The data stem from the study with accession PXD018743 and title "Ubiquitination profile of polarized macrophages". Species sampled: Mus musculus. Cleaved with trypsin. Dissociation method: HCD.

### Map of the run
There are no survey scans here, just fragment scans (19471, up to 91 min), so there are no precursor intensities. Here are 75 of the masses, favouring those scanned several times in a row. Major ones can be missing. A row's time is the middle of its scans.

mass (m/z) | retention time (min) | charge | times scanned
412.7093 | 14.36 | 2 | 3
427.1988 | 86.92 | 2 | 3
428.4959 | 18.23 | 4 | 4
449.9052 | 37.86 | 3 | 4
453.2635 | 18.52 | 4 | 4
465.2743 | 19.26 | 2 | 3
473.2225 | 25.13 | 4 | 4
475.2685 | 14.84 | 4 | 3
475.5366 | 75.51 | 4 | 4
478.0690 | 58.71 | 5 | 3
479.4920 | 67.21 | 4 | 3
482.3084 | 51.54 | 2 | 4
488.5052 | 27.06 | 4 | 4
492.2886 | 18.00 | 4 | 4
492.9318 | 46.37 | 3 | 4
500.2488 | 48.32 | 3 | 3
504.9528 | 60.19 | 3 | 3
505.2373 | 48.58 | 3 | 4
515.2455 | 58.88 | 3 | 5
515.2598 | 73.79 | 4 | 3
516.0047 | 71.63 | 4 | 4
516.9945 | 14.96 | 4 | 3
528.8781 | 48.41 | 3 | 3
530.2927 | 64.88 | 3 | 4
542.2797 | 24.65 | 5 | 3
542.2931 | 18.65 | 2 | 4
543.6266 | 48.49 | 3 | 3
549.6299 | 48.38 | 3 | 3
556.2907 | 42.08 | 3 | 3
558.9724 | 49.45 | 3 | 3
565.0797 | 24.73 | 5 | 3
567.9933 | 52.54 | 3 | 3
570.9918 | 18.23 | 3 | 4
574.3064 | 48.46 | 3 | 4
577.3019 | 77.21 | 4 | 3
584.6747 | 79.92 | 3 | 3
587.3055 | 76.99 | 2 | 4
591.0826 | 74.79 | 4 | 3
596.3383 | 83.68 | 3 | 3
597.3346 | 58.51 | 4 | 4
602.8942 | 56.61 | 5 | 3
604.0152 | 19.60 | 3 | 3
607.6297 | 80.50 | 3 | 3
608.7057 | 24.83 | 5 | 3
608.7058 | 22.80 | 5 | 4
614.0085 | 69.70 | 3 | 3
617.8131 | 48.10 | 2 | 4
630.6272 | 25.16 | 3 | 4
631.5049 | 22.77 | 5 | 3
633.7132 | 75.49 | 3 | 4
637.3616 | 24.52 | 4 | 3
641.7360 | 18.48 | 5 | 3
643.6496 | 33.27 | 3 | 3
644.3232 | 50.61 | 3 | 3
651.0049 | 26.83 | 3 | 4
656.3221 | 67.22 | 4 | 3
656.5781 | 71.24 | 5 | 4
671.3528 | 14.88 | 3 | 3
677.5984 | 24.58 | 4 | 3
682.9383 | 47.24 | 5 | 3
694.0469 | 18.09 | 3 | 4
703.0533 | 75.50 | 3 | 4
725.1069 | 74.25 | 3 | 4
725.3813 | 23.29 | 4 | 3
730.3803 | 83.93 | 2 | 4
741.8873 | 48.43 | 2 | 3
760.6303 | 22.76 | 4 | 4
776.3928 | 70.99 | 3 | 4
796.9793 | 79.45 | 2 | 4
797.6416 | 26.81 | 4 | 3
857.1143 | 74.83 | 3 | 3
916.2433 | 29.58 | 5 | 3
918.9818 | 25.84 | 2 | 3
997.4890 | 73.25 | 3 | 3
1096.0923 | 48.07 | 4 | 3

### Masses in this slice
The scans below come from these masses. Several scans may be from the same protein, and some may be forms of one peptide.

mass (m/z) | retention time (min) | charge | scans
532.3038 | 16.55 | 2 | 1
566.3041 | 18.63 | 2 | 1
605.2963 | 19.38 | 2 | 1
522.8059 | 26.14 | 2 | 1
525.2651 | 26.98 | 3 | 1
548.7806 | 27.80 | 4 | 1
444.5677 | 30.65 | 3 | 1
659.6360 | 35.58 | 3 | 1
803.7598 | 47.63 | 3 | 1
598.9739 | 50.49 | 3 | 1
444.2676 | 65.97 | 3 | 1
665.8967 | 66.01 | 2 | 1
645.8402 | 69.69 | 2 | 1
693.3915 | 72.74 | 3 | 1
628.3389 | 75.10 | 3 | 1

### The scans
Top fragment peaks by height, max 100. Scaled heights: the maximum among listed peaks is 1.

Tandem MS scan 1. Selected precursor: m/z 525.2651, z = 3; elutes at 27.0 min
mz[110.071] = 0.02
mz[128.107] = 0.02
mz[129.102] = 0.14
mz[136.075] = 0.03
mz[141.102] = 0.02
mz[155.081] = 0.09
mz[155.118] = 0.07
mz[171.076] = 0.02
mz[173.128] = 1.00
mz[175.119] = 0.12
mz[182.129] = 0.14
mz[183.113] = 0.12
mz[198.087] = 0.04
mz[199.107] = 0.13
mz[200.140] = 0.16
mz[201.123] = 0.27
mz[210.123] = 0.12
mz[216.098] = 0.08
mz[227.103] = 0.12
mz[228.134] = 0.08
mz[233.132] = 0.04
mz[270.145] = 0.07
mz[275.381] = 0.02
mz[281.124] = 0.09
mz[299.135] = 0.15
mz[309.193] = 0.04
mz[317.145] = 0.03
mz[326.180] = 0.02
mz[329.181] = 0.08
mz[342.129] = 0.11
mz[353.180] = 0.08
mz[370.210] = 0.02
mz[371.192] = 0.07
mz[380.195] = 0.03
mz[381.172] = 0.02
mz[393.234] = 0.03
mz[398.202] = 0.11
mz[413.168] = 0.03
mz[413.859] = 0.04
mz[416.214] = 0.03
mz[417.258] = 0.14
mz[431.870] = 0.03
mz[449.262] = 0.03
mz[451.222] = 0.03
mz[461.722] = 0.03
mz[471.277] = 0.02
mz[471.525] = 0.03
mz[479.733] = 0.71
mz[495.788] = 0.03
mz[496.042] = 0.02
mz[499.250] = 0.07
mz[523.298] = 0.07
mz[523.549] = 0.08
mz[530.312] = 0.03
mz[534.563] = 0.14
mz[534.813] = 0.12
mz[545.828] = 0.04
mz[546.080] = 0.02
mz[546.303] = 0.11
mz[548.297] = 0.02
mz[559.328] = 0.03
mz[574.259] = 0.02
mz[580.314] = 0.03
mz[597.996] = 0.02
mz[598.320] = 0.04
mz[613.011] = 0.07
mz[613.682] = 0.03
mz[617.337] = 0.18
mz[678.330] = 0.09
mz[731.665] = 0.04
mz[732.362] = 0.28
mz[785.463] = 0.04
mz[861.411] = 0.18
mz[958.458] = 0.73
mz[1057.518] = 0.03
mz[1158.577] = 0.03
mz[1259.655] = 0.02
Fragment matches: 173.128 a2, 175.119 y1, 183.113 b2-18, 198.087 internal QS-18, 199.107 internal PE-28, 200.140 internal VQ-28, 201.123 b2, 216.098 internal QS, 227.103 internal PE, 228.134 internal VQ, 299.135 internal QST-18, 317.145 internal QST, 329.181 b3, 342.129 internal PED, 398.202 b4-18, 413.168 internal PEDA, 416.214 b4, 417.258 y2, 479.733 y7^2, 499.250 b5-18, 546.303 y3, 598.320 b6-18, 617.337 y4, 678.330 y11-18^2, 732.362 y5, 861.411 y6, 958.458 y7, 1057.518 y8, 1158.577 y9
Top candidate: TVQSTVPEDAEK(gg)R
ID confidence: 99%
From: Dedicator of cytokinesis protein 11 (Dock11, A2AF47)

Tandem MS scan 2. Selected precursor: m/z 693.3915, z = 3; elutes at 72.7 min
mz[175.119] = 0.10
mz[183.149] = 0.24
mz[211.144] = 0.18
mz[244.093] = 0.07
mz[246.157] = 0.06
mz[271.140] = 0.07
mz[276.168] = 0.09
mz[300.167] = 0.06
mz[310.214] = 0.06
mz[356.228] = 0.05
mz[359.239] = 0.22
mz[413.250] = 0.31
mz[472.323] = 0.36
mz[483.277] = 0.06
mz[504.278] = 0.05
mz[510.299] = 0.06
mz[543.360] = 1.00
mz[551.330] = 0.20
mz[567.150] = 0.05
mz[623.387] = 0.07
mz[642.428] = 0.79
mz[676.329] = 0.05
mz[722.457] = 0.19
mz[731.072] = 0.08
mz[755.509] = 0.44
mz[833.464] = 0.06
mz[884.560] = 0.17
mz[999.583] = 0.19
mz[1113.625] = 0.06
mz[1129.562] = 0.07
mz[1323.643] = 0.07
Fragment matches: 175.119 y1, 183.149 internal LP-28, 211.144 internal LP, 244.093 internal NE, 246.157 y2, 300.167 b2, 310.214 internal PIV, 356.228 internal K(gg)L, 359.239 y3, 413.250 b3, 472.323 y4, 483.277 b8^2, 510.299 b4, 543.360 y5, 623.387 b5, 642.428 y6, 722.457 b6, 755.509 y7, 833.464 y15^2, 884.560 y8, 999.583 y9, 1113.625 y10, 1323.643 b11
Top candidate: GK(gg)LPIVNENDELVAIIAR
ID confidence: 99%
From: Inosine-5'-monophosphate dehydrogenase 2 (Impdh2, P24547)

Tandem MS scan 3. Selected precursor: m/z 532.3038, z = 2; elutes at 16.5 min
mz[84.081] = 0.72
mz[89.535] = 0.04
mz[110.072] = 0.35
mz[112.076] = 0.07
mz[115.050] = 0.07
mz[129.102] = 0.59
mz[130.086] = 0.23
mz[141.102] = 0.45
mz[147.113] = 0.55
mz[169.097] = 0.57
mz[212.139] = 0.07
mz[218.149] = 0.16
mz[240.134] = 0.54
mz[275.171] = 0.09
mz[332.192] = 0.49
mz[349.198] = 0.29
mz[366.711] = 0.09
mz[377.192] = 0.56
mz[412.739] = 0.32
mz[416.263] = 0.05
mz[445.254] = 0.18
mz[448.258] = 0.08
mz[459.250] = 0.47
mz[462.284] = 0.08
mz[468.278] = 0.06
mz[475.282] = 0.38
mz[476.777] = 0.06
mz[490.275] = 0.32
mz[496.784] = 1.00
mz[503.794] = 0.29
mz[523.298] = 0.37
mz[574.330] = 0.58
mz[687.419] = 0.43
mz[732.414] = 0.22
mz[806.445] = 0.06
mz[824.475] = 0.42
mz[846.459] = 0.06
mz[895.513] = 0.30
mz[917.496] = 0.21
Fragment matches: 84.081 imm K-17, 129.102 y1-18, 130.086 y1-17, 147.113 y1, 332.192 y3, 349.198 a3, 366.711 b5^2, 377.192 b3, 459.250 b7^2, 490.275 b4, 523.298 prec-18^2, 574.330 y4, 687.419 y5, 732.414 b5, 917.496 b7
Top candidate: KM(ox)TLK(gg)ANK
ID confidence: 70%
Other candidates: anything else (30%)
From: Ligand dependent nuclear receptor corepressor (Lcor, A0A571BF12), if the peptide is right

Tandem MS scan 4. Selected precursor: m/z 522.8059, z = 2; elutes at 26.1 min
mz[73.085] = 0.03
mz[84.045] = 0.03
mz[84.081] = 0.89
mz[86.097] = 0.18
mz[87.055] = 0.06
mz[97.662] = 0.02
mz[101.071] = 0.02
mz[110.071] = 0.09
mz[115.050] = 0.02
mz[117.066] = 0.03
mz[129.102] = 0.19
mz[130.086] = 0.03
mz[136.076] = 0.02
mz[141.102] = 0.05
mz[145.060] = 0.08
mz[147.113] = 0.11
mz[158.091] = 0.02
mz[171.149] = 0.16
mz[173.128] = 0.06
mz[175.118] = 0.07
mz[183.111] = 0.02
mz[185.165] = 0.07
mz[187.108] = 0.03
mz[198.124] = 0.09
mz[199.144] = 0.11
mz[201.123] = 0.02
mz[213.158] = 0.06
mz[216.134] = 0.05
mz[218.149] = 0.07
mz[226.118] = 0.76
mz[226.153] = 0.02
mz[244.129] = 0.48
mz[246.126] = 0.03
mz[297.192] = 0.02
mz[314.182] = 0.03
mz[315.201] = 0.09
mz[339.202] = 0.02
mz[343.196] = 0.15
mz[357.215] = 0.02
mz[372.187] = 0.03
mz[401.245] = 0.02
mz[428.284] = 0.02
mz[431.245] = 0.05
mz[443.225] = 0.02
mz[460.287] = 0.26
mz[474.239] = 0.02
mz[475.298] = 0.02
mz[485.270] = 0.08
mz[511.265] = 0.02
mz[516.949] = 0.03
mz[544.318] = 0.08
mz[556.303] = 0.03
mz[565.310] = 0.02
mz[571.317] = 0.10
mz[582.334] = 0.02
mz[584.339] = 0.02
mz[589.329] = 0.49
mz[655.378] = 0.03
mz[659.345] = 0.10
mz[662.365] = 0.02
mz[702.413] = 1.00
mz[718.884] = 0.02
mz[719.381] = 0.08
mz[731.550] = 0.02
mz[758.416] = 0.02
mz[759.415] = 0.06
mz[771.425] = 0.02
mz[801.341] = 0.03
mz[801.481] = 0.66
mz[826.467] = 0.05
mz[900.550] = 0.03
Fragment matches: 84.045 imm E-18, 84.081 imm K-17, 86.097 imm L/I, 117.066 a2, 129.102 y1-18, 130.086 y1-17, 145.060 b2, 147.113 y1, 171.149 internal VV-28, 185.165 internal VL-28, 187.108 internal SV, 199.144 internal VV, 201.123 y2-17, 213.158 internal VL, 216.134 a3, 218.149 y2, 226.118 b3-18, 244.129 b3, 314.182 internal K(gg)A, 315.201 a4, 343.196 b4, 372.187 internal EK(gg), 401.245 y6^2, 443.225 internal EK(gg)A, 460.287 y3, 485.270 internal LEK(gg), 571.317 y4-18, 584.339 internal VLEK(gg), 589.329 y4, 702.413 y5, 801.481 y6, 900.550 y7
Top candidate: GSVVLEK(gg)AK
ID confidence: 99%
From: Dedicator of cytokinesis protein 11 (Dock11, A2AF47)

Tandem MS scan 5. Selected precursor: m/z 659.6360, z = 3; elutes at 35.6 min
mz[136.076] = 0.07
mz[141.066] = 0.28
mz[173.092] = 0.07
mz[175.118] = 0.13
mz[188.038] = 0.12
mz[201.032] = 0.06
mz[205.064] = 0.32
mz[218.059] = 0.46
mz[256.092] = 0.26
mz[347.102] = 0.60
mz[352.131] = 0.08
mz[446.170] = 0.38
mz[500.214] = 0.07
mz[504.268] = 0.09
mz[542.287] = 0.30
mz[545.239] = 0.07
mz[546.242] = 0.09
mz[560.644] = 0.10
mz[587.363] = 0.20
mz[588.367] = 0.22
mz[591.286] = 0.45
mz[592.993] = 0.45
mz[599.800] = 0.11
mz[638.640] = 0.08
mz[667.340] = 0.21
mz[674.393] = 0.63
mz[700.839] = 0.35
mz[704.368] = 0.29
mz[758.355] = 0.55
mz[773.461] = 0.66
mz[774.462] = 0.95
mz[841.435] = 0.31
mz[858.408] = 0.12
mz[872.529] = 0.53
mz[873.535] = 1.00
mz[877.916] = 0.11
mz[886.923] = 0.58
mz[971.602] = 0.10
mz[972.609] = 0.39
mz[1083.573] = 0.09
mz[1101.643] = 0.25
Fragment matches: 141.066 b2-64, 175.118 y1, 205.064 b2, 542.287 y8^2, 591.286 y5, 599.800 y9^2, 700.839 y11^2, 704.368 y6, 758.355 y12^2, 841.435 y7, 858.408 y14^2, 877.916 y15-18^2, 886.923 y15^2, 1083.573 y8
Top candidate: GM(ox)GSLDAMDK(gg)HLSSQNR
ID confidence: 99%
From: Inosine-5'-monophosphate dehydrogenase 2 (Impdh2, P24547)

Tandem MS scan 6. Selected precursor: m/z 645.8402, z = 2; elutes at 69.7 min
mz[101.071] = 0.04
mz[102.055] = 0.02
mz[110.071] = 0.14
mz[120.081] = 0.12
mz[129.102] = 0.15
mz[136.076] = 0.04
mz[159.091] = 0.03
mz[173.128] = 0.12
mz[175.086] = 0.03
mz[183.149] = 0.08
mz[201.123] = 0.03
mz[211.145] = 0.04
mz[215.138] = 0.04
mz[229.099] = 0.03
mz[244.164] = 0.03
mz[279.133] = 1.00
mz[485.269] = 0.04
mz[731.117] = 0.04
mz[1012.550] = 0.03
Fragment matches: nothing assigned
Top candidate: unassigned

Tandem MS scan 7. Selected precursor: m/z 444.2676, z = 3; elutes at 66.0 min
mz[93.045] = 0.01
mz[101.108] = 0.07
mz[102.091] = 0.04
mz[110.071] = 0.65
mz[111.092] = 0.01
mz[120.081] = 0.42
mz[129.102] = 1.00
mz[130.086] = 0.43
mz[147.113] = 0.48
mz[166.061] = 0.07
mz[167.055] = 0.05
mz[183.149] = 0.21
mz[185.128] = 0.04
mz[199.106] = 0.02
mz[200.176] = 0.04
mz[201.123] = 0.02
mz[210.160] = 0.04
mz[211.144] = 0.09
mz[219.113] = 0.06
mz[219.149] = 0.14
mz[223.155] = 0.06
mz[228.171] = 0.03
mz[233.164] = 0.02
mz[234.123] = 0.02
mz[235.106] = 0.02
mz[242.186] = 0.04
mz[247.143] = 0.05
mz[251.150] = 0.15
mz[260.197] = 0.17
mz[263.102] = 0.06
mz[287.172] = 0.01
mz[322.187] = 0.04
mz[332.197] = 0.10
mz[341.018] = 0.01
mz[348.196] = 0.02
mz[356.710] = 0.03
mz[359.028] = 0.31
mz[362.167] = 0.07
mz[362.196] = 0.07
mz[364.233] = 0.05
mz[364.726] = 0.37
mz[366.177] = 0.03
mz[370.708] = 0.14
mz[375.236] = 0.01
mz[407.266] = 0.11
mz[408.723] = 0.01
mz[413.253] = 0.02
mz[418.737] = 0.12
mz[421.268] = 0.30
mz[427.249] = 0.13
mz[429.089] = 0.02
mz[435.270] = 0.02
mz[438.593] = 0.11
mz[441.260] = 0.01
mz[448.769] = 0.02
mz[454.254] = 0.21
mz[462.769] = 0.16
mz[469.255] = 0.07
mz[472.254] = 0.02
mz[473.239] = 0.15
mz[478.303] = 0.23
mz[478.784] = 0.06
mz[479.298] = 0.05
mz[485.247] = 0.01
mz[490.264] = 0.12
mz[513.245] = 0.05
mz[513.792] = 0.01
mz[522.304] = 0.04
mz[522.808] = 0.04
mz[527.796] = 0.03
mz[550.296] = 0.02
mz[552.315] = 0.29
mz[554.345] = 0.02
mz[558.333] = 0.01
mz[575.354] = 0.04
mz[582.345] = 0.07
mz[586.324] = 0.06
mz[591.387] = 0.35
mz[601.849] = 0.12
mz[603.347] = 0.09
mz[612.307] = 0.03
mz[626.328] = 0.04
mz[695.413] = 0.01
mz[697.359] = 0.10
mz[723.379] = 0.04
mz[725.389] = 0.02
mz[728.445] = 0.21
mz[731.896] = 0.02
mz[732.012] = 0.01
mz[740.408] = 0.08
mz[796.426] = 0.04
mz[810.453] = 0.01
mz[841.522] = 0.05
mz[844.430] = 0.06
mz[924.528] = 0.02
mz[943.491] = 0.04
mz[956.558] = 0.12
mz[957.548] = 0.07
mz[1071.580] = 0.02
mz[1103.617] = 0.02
Fragment matches: 101.108 a1, 110.071 imm H, 120.081 imm F, 129.102 y1-18, 130.086 y1-17, 147.113 y1, 185.128 internal LA, 200.176 a2, 210.160 b2-18, 211.144 b2-17, 219.113 internal AF, 219.149 internal VF-28, 223.155 internal IH-28, 228.171 b2, 235.106 internal FD-28, 242.186 y2-18, 247.143 internal VF, 251.150 internal IH, 260.197 y2, 263.102 internal FD, 322.187 internal HLA, 332.197 internal LAF, 362.196 b6-17^2, 364.233 internal IHL, 364.726 y6^2, 366.177 internal DIH, 370.708 b6^2, 375.236 b3, 407.266 y3, 418.737 b7-17^2, 421.268 y7^2, 427.249 b7^2, 435.270 internal IHLA, 438.593 prec-17^3, 454.254 b8-17^2, 462.769 b8^2, 469.255 internal HLAF, 472.254 b4-18, 473.239 b4-17, 478.303 y4, 478.784 y8^2, 490.264 b4, 513.245 internal FDIH, 527.796 b9-17^2, 552.315 y9^2, 575.354 a5, 586.324 b5-17, 591.387 y5, 601.849 y10^2, 603.347 b5, 723.379 b6-17, 728.445 y6, 740.408 b6, 841.522 y7, 924.528 b8, 956.558 y8, 1103.617 y9
Top candidate: KVFDIHLAFLK
ID confidence: 99%
From: Dedicator of cytokinesis protein 11 (Dock11, A2AF47)

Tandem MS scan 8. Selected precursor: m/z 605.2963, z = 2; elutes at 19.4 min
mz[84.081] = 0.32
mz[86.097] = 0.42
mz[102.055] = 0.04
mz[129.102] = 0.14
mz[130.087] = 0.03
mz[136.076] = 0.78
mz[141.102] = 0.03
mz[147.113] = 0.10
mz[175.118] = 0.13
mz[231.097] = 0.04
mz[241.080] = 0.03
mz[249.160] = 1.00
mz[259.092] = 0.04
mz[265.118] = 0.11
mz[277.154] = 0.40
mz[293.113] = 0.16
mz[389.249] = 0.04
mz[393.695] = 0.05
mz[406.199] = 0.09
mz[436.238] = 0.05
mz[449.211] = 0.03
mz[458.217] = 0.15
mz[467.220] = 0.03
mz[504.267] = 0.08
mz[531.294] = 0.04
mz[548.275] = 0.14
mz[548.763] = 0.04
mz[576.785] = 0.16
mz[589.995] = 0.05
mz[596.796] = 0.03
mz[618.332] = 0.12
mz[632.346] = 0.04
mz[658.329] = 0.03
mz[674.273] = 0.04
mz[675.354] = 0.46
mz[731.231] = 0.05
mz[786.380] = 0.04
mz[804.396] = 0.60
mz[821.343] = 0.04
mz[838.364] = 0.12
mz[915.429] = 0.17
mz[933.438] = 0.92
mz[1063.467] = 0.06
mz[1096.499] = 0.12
Fragment matches: 86.097 imm L/I, 102.055 imm E, 136.076 imm Y, 175.118 y1, 231.097 internal EE-28, 241.080 internal EE-18, 249.160 a2, 259.092 internal EE, 265.118 internal YE-28, 277.154 b2, 293.113 internal YE, 393.695 y6-18^2, 406.199 b3, 458.217 y7-18^2, 467.220 y7^2, 531.294 y3, 618.332 y4, 658.329 y5-17, 675.354 y5, 786.380 y6-18, 804.396 y6, 915.429 y7-18, 933.438 y7, 1096.499 y8
Top candidate: LYEEGSNK(gg)R
ID confidence: 99%
From: Proteasome subunit alpha type-3 (Psma3, O70435)

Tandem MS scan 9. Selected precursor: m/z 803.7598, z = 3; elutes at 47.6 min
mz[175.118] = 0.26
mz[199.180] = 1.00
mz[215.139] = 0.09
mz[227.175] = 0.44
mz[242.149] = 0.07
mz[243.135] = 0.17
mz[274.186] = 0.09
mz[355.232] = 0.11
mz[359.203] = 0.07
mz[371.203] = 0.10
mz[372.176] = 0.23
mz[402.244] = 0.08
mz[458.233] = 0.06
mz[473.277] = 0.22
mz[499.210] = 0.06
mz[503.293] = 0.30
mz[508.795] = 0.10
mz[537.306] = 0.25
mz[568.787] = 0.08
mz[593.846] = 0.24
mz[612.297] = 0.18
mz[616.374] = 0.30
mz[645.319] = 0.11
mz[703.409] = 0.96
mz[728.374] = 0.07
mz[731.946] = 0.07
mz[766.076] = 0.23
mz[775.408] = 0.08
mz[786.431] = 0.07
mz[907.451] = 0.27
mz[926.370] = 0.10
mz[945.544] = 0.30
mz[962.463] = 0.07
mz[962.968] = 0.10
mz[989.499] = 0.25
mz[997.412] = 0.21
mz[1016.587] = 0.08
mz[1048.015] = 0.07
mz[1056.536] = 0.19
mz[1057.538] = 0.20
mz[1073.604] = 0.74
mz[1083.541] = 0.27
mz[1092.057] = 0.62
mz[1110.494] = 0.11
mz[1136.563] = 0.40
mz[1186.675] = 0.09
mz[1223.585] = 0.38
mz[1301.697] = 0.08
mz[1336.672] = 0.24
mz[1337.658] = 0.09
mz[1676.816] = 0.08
Fragment matches: 175.118 y1, 199.180 a2, 215.139 internal LT, 227.175 b2, 242.149 internal IQ, 274.186 y2, 355.232 b4, 371.203 internal GAK(gg), 402.244 y3, 458.233 internal GAK(gg)S, 473.277 y7^2, 503.293 y4, 508.795 y8^2, 537.306 y9^2, 593.846 y10^2, 612.297 b11^2, 616.374 y5, 703.409 y6, 728.374 y19^3, 907.451 y15^2, 945.544 y7, 962.463 y16-18^2, 962.968 y16-17^2, 1016.587 y8, 1048.015 y18-17^2, 1056.536 y18^2, 1073.604 y9, 1083.541 y19-17^2, 1092.057 y19^2, 1186.675 y10, 1223.585 b11, 1301.697 y11, 1336.672 b12, 1676.816 y14
Top candidate: LIAGIQHSC(cam)QDIGAK(gg)SLTQVR
ID confidence: 99%
From: Inosine-5'-monophosphate dehydrogenase 2 (Impdh2, P24547)

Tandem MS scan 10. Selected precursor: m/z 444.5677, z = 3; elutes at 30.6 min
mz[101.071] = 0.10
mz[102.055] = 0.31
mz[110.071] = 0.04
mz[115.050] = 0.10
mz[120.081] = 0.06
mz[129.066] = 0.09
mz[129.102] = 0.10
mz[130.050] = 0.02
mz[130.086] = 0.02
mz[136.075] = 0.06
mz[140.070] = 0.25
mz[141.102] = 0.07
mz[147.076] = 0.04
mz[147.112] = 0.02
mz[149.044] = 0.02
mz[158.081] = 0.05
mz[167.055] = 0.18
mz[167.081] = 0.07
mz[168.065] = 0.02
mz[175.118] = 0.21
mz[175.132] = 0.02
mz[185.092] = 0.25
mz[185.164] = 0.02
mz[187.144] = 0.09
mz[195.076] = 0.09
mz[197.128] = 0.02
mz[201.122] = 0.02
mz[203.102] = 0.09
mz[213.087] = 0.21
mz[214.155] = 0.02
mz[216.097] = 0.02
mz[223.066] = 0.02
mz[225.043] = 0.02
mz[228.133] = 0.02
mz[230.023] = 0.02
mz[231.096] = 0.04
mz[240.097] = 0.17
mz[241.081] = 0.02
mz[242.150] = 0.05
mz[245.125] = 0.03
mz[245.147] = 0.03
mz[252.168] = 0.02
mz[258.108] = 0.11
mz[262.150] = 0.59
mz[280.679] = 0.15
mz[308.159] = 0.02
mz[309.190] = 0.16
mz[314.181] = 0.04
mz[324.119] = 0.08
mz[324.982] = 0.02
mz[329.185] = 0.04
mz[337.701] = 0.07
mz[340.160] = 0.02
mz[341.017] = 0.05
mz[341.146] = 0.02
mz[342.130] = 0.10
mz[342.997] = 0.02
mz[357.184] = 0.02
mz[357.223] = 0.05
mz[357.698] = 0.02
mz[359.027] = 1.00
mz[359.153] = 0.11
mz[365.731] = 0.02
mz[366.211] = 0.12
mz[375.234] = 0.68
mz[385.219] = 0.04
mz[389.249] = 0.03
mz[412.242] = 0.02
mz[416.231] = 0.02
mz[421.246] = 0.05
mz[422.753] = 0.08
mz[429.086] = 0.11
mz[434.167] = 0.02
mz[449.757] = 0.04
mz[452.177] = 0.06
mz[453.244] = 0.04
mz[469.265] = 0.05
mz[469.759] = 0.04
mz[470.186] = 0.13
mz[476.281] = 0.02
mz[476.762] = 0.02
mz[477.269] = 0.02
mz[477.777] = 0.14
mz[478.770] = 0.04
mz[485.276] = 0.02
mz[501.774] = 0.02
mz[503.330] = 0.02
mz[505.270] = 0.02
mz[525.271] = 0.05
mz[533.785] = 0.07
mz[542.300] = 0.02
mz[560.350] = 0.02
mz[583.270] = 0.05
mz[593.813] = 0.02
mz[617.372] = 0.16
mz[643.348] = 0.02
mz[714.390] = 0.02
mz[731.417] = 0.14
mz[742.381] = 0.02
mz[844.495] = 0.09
Fragment matches: 101.071 imm Q, 102.055 a1, 175.118 y1, 201.122 internal LS, 203.102 a2, 213.087 b2-18, 214.155 internal QL-28, 228.133 internal LN, 231.096 b2, 240.097 internal EQ-18, 242.150 internal QL, 245.125 y2-17, 258.108 internal EQ, 262.150 y2, 309.190 y4^2, 341.146 internal TEQ-18, 342.130 b3-18, 357.184 internal NK(gg), 357.223 y3-18, 357.698 y5-17^2, 359.153 internal TEQ, 366.211 y5^2, 375.234 y3, 422.753 y6^2, 470.186 b4-18, 477.777 y7-18^2, 542.300 y8-18^2, 583.270 b5-18, 617.372 y4, 714.390 y5-17, 731.417 y5, 844.495 y6
Top candidate: ETEQLNK(gg)LSR
ID confidence: 99%
From: Dedicator of cytokinesis protein 11 (Dock11, A2AF47)

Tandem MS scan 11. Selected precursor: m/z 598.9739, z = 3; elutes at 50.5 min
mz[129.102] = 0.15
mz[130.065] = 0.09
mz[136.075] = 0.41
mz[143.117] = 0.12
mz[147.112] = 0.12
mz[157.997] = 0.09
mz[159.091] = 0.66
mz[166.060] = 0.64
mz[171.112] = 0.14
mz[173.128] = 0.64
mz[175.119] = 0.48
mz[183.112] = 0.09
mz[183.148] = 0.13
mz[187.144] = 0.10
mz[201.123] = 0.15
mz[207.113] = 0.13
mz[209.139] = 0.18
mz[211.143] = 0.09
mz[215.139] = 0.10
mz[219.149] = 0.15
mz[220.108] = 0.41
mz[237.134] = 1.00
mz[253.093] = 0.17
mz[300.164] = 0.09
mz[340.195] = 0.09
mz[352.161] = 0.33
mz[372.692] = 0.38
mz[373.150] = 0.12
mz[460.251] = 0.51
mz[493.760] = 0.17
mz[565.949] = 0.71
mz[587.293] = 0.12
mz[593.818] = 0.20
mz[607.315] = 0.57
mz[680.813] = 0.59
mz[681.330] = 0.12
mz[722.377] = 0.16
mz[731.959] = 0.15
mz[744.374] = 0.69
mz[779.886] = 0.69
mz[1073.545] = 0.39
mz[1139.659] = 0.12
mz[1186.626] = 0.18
Fragment matches: 143.117 internal GI-28, 159.091 imm W, 171.112 internal GI, 173.128 internal LS-28, 175.119 y1, 183.112 internal LS-18, 201.123 internal LS, 209.139 a2, 237.134 b2, 253.093 internal HD, 352.161 b3, 372.692 y6^2, 373.150 internal DAW, 460.251 y4, 493.760 y7^2, 565.949 y13^3, 593.818 y9^2, 607.315 y5, 722.377 y11^2, 744.374 y6, 779.886 y12^2, 1073.545 y8, 1186.626 y9
Top candidate: VHDAWLSK(gg)HFGIDR
ID confidence: 99%
From: Dedicator of cytokinesis protein 11 (Dock11, A2AF47)

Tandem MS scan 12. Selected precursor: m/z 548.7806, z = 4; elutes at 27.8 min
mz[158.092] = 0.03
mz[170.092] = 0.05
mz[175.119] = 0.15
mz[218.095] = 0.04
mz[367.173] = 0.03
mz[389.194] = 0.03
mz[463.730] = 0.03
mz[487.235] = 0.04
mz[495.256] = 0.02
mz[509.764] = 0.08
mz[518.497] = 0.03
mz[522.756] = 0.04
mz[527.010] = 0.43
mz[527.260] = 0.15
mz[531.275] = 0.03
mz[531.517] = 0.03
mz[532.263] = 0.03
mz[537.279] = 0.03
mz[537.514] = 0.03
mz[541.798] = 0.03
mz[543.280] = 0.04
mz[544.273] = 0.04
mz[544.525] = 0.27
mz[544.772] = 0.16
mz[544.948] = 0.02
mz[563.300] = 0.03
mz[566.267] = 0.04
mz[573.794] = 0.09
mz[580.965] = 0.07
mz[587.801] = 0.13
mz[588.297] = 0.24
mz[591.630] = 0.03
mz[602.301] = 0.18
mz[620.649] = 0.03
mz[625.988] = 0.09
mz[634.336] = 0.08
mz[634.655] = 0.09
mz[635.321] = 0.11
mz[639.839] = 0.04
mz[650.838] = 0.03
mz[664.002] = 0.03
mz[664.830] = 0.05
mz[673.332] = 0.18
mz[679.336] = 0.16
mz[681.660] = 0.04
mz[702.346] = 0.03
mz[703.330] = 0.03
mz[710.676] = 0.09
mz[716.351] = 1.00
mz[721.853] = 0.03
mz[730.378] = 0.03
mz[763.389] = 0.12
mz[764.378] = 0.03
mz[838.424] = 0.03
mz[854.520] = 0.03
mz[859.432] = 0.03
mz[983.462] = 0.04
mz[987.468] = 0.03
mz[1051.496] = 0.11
Fragment matches: nothing assigned
Top candidate: no confident match

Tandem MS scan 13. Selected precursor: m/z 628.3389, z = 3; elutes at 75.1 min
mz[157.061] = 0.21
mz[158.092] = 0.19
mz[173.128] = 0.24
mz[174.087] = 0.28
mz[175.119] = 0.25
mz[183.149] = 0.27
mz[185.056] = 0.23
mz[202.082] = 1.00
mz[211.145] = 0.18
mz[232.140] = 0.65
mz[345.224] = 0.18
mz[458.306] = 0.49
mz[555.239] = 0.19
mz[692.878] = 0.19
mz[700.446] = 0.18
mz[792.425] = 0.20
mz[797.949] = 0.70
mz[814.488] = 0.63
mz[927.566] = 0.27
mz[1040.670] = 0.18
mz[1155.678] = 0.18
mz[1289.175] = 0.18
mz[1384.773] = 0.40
Fragment matches: 158.092 y1-17, 174.087 a2, 175.119 y1, 183.149 internal PL-28, 185.056 b2-17, 202.082 b2, 211.145 internal PL, 232.140 y2, 345.224 y3, 458.306 y4, 555.239 internal PLNDD, 692.878 y11^2, 700.446 y5, 797.949 y13^2, 814.488 y6, 927.566 y7, 1155.678 y9
Top candidate: NSSPLNDDLLNK(gg)LIGR
ID confidence: 99%
From: Dual specificity protein kinase TTK (Ttk, Q8BY97)

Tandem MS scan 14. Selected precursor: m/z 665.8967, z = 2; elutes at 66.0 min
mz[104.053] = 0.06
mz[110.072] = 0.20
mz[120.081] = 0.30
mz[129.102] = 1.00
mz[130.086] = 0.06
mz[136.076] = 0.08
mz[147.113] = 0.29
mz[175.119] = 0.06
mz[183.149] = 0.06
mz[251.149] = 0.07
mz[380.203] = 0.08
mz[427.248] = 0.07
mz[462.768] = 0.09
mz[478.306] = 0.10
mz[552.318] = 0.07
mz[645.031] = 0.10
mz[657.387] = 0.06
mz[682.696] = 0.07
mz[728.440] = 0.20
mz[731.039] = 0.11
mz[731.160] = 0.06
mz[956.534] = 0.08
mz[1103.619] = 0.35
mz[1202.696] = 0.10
Same neutral mass as scan 7, in a different charge state and at about the same time. Shared peaks include that scan's b7^2, b8^2, y1, y4, y6, y9 and y9^2.
Fragment matches: 110.072 imm H, 120.081 imm F, 129.102 y1-18, 130.086 y1-17, 147.113 y1, 251.149 internal IH, 427.248 b7^2, 462.768 b8^2, 478.306 y4, 552.318 y9^2, 657.387 prec-17^2, 728.440 y6, 1103.619 y9, 1202.696 y10
Top candidate: KVFDIHLAFLK
ID confidence: 99%
From: Dedicator of cytokinesis protein 11 (Dock11, A2AF47)

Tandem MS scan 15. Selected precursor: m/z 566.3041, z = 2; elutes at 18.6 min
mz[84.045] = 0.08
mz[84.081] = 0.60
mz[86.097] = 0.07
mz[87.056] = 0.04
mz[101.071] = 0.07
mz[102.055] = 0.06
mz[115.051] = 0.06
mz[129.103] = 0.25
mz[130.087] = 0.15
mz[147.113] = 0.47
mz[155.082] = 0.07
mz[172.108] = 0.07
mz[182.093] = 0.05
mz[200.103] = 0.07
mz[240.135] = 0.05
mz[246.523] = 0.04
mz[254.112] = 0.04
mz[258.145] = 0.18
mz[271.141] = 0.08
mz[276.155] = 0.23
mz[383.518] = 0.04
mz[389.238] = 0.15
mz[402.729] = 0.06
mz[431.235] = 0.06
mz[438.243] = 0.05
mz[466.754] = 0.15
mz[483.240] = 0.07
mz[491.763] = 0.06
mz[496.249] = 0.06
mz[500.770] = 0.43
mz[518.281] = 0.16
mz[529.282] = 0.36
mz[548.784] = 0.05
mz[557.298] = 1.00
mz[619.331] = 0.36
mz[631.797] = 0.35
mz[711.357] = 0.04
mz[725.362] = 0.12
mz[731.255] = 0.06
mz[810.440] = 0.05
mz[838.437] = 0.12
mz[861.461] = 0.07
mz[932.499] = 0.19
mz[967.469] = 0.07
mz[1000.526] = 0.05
Fragment matches: 84.045 imm E-18, 84.081 imm K-17, 86.097 imm L/I, 101.071 a1, 102.055 imm E, 129.103 y1-18, 130.087 y1-17, 147.113 y1, 172.108 a2, 182.093 b2-18, 200.103 b2, 254.112 b3-17, 258.145 y2-18, 271.141 b3, 276.155 y2, 389.238 y3, 431.235 y6^2, 466.754 y7^2, 496.249 b4-17, 518.281 y4, 557.298 prec-18^2, 619.331 y5, 725.362 b6-18, 838.437 b7-18, 861.461 y6, 932.499 y7, 967.469 b8-18
Top candidate: QAAK(gg)TEIEK
ID confidence: 99%
From: Proteasome subunit alpha type-3 (Psma3, O70435)

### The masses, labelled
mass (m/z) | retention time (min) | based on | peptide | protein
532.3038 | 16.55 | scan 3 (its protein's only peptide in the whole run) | KM(ox)TLK(gg)ANK (uncertain) | Lcor, if the peptide is right (rests on one peptide)
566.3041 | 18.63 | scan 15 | QAAK(gg)TEIEK | Psma3
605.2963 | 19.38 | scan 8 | LYEEGSNK(gg)R | Psma3
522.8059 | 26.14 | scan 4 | GSVVLEK(gg)AK | Dock11
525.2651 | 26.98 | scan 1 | TVQSTVPEDAEK(gg)R | Dock11
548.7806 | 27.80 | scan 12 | unknown | -
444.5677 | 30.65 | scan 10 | ETEQLNK(gg)LSR | Dock11
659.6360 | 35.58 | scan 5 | GM(ox)GSLDAMDK(gg)HLSSQNR | Impdh2
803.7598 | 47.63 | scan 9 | LIAGIQHSC(cam)QDIGAK(gg)SLTQVR | Impdh2
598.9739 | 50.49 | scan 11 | VHDAWLSK(gg)HFGIDR | Dock11
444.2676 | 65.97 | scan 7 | KVFDIHLAFLK | Dock11
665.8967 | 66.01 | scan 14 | KVFDIHLAFLK | Dock11
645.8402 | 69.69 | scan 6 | unknown | -
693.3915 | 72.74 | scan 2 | GK(gg)LPIVNENDELVAIIAR | Impdh2
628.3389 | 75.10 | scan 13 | NSSPLNDDLLNK(gg)LIGR | Ttk

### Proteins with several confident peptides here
- Scans 1, 4, 7, 10, 11 and 14: 5 peptides of Dedicator of cytokinesis protein 11 (Dock11, A2AF47). These scans cover residues 30-38, 83-95, 321-330, 1335-1348 and 1435-1445 of its 2073 residues.
- Scans 2, 5 and 9: 3 peptides of Inosine-5'-monophosphate dehydrogenase 2 (Impdh2, P24547). These scans cover residues 207-224, 413-429 and 460-480 of its 514 residues.
- Scans 8 and 15: 2 peptides of Proteasome subunit alpha type-3 (Psma3, O70435). These scans cover residues 58-66 and 171-179 of its 255 residues.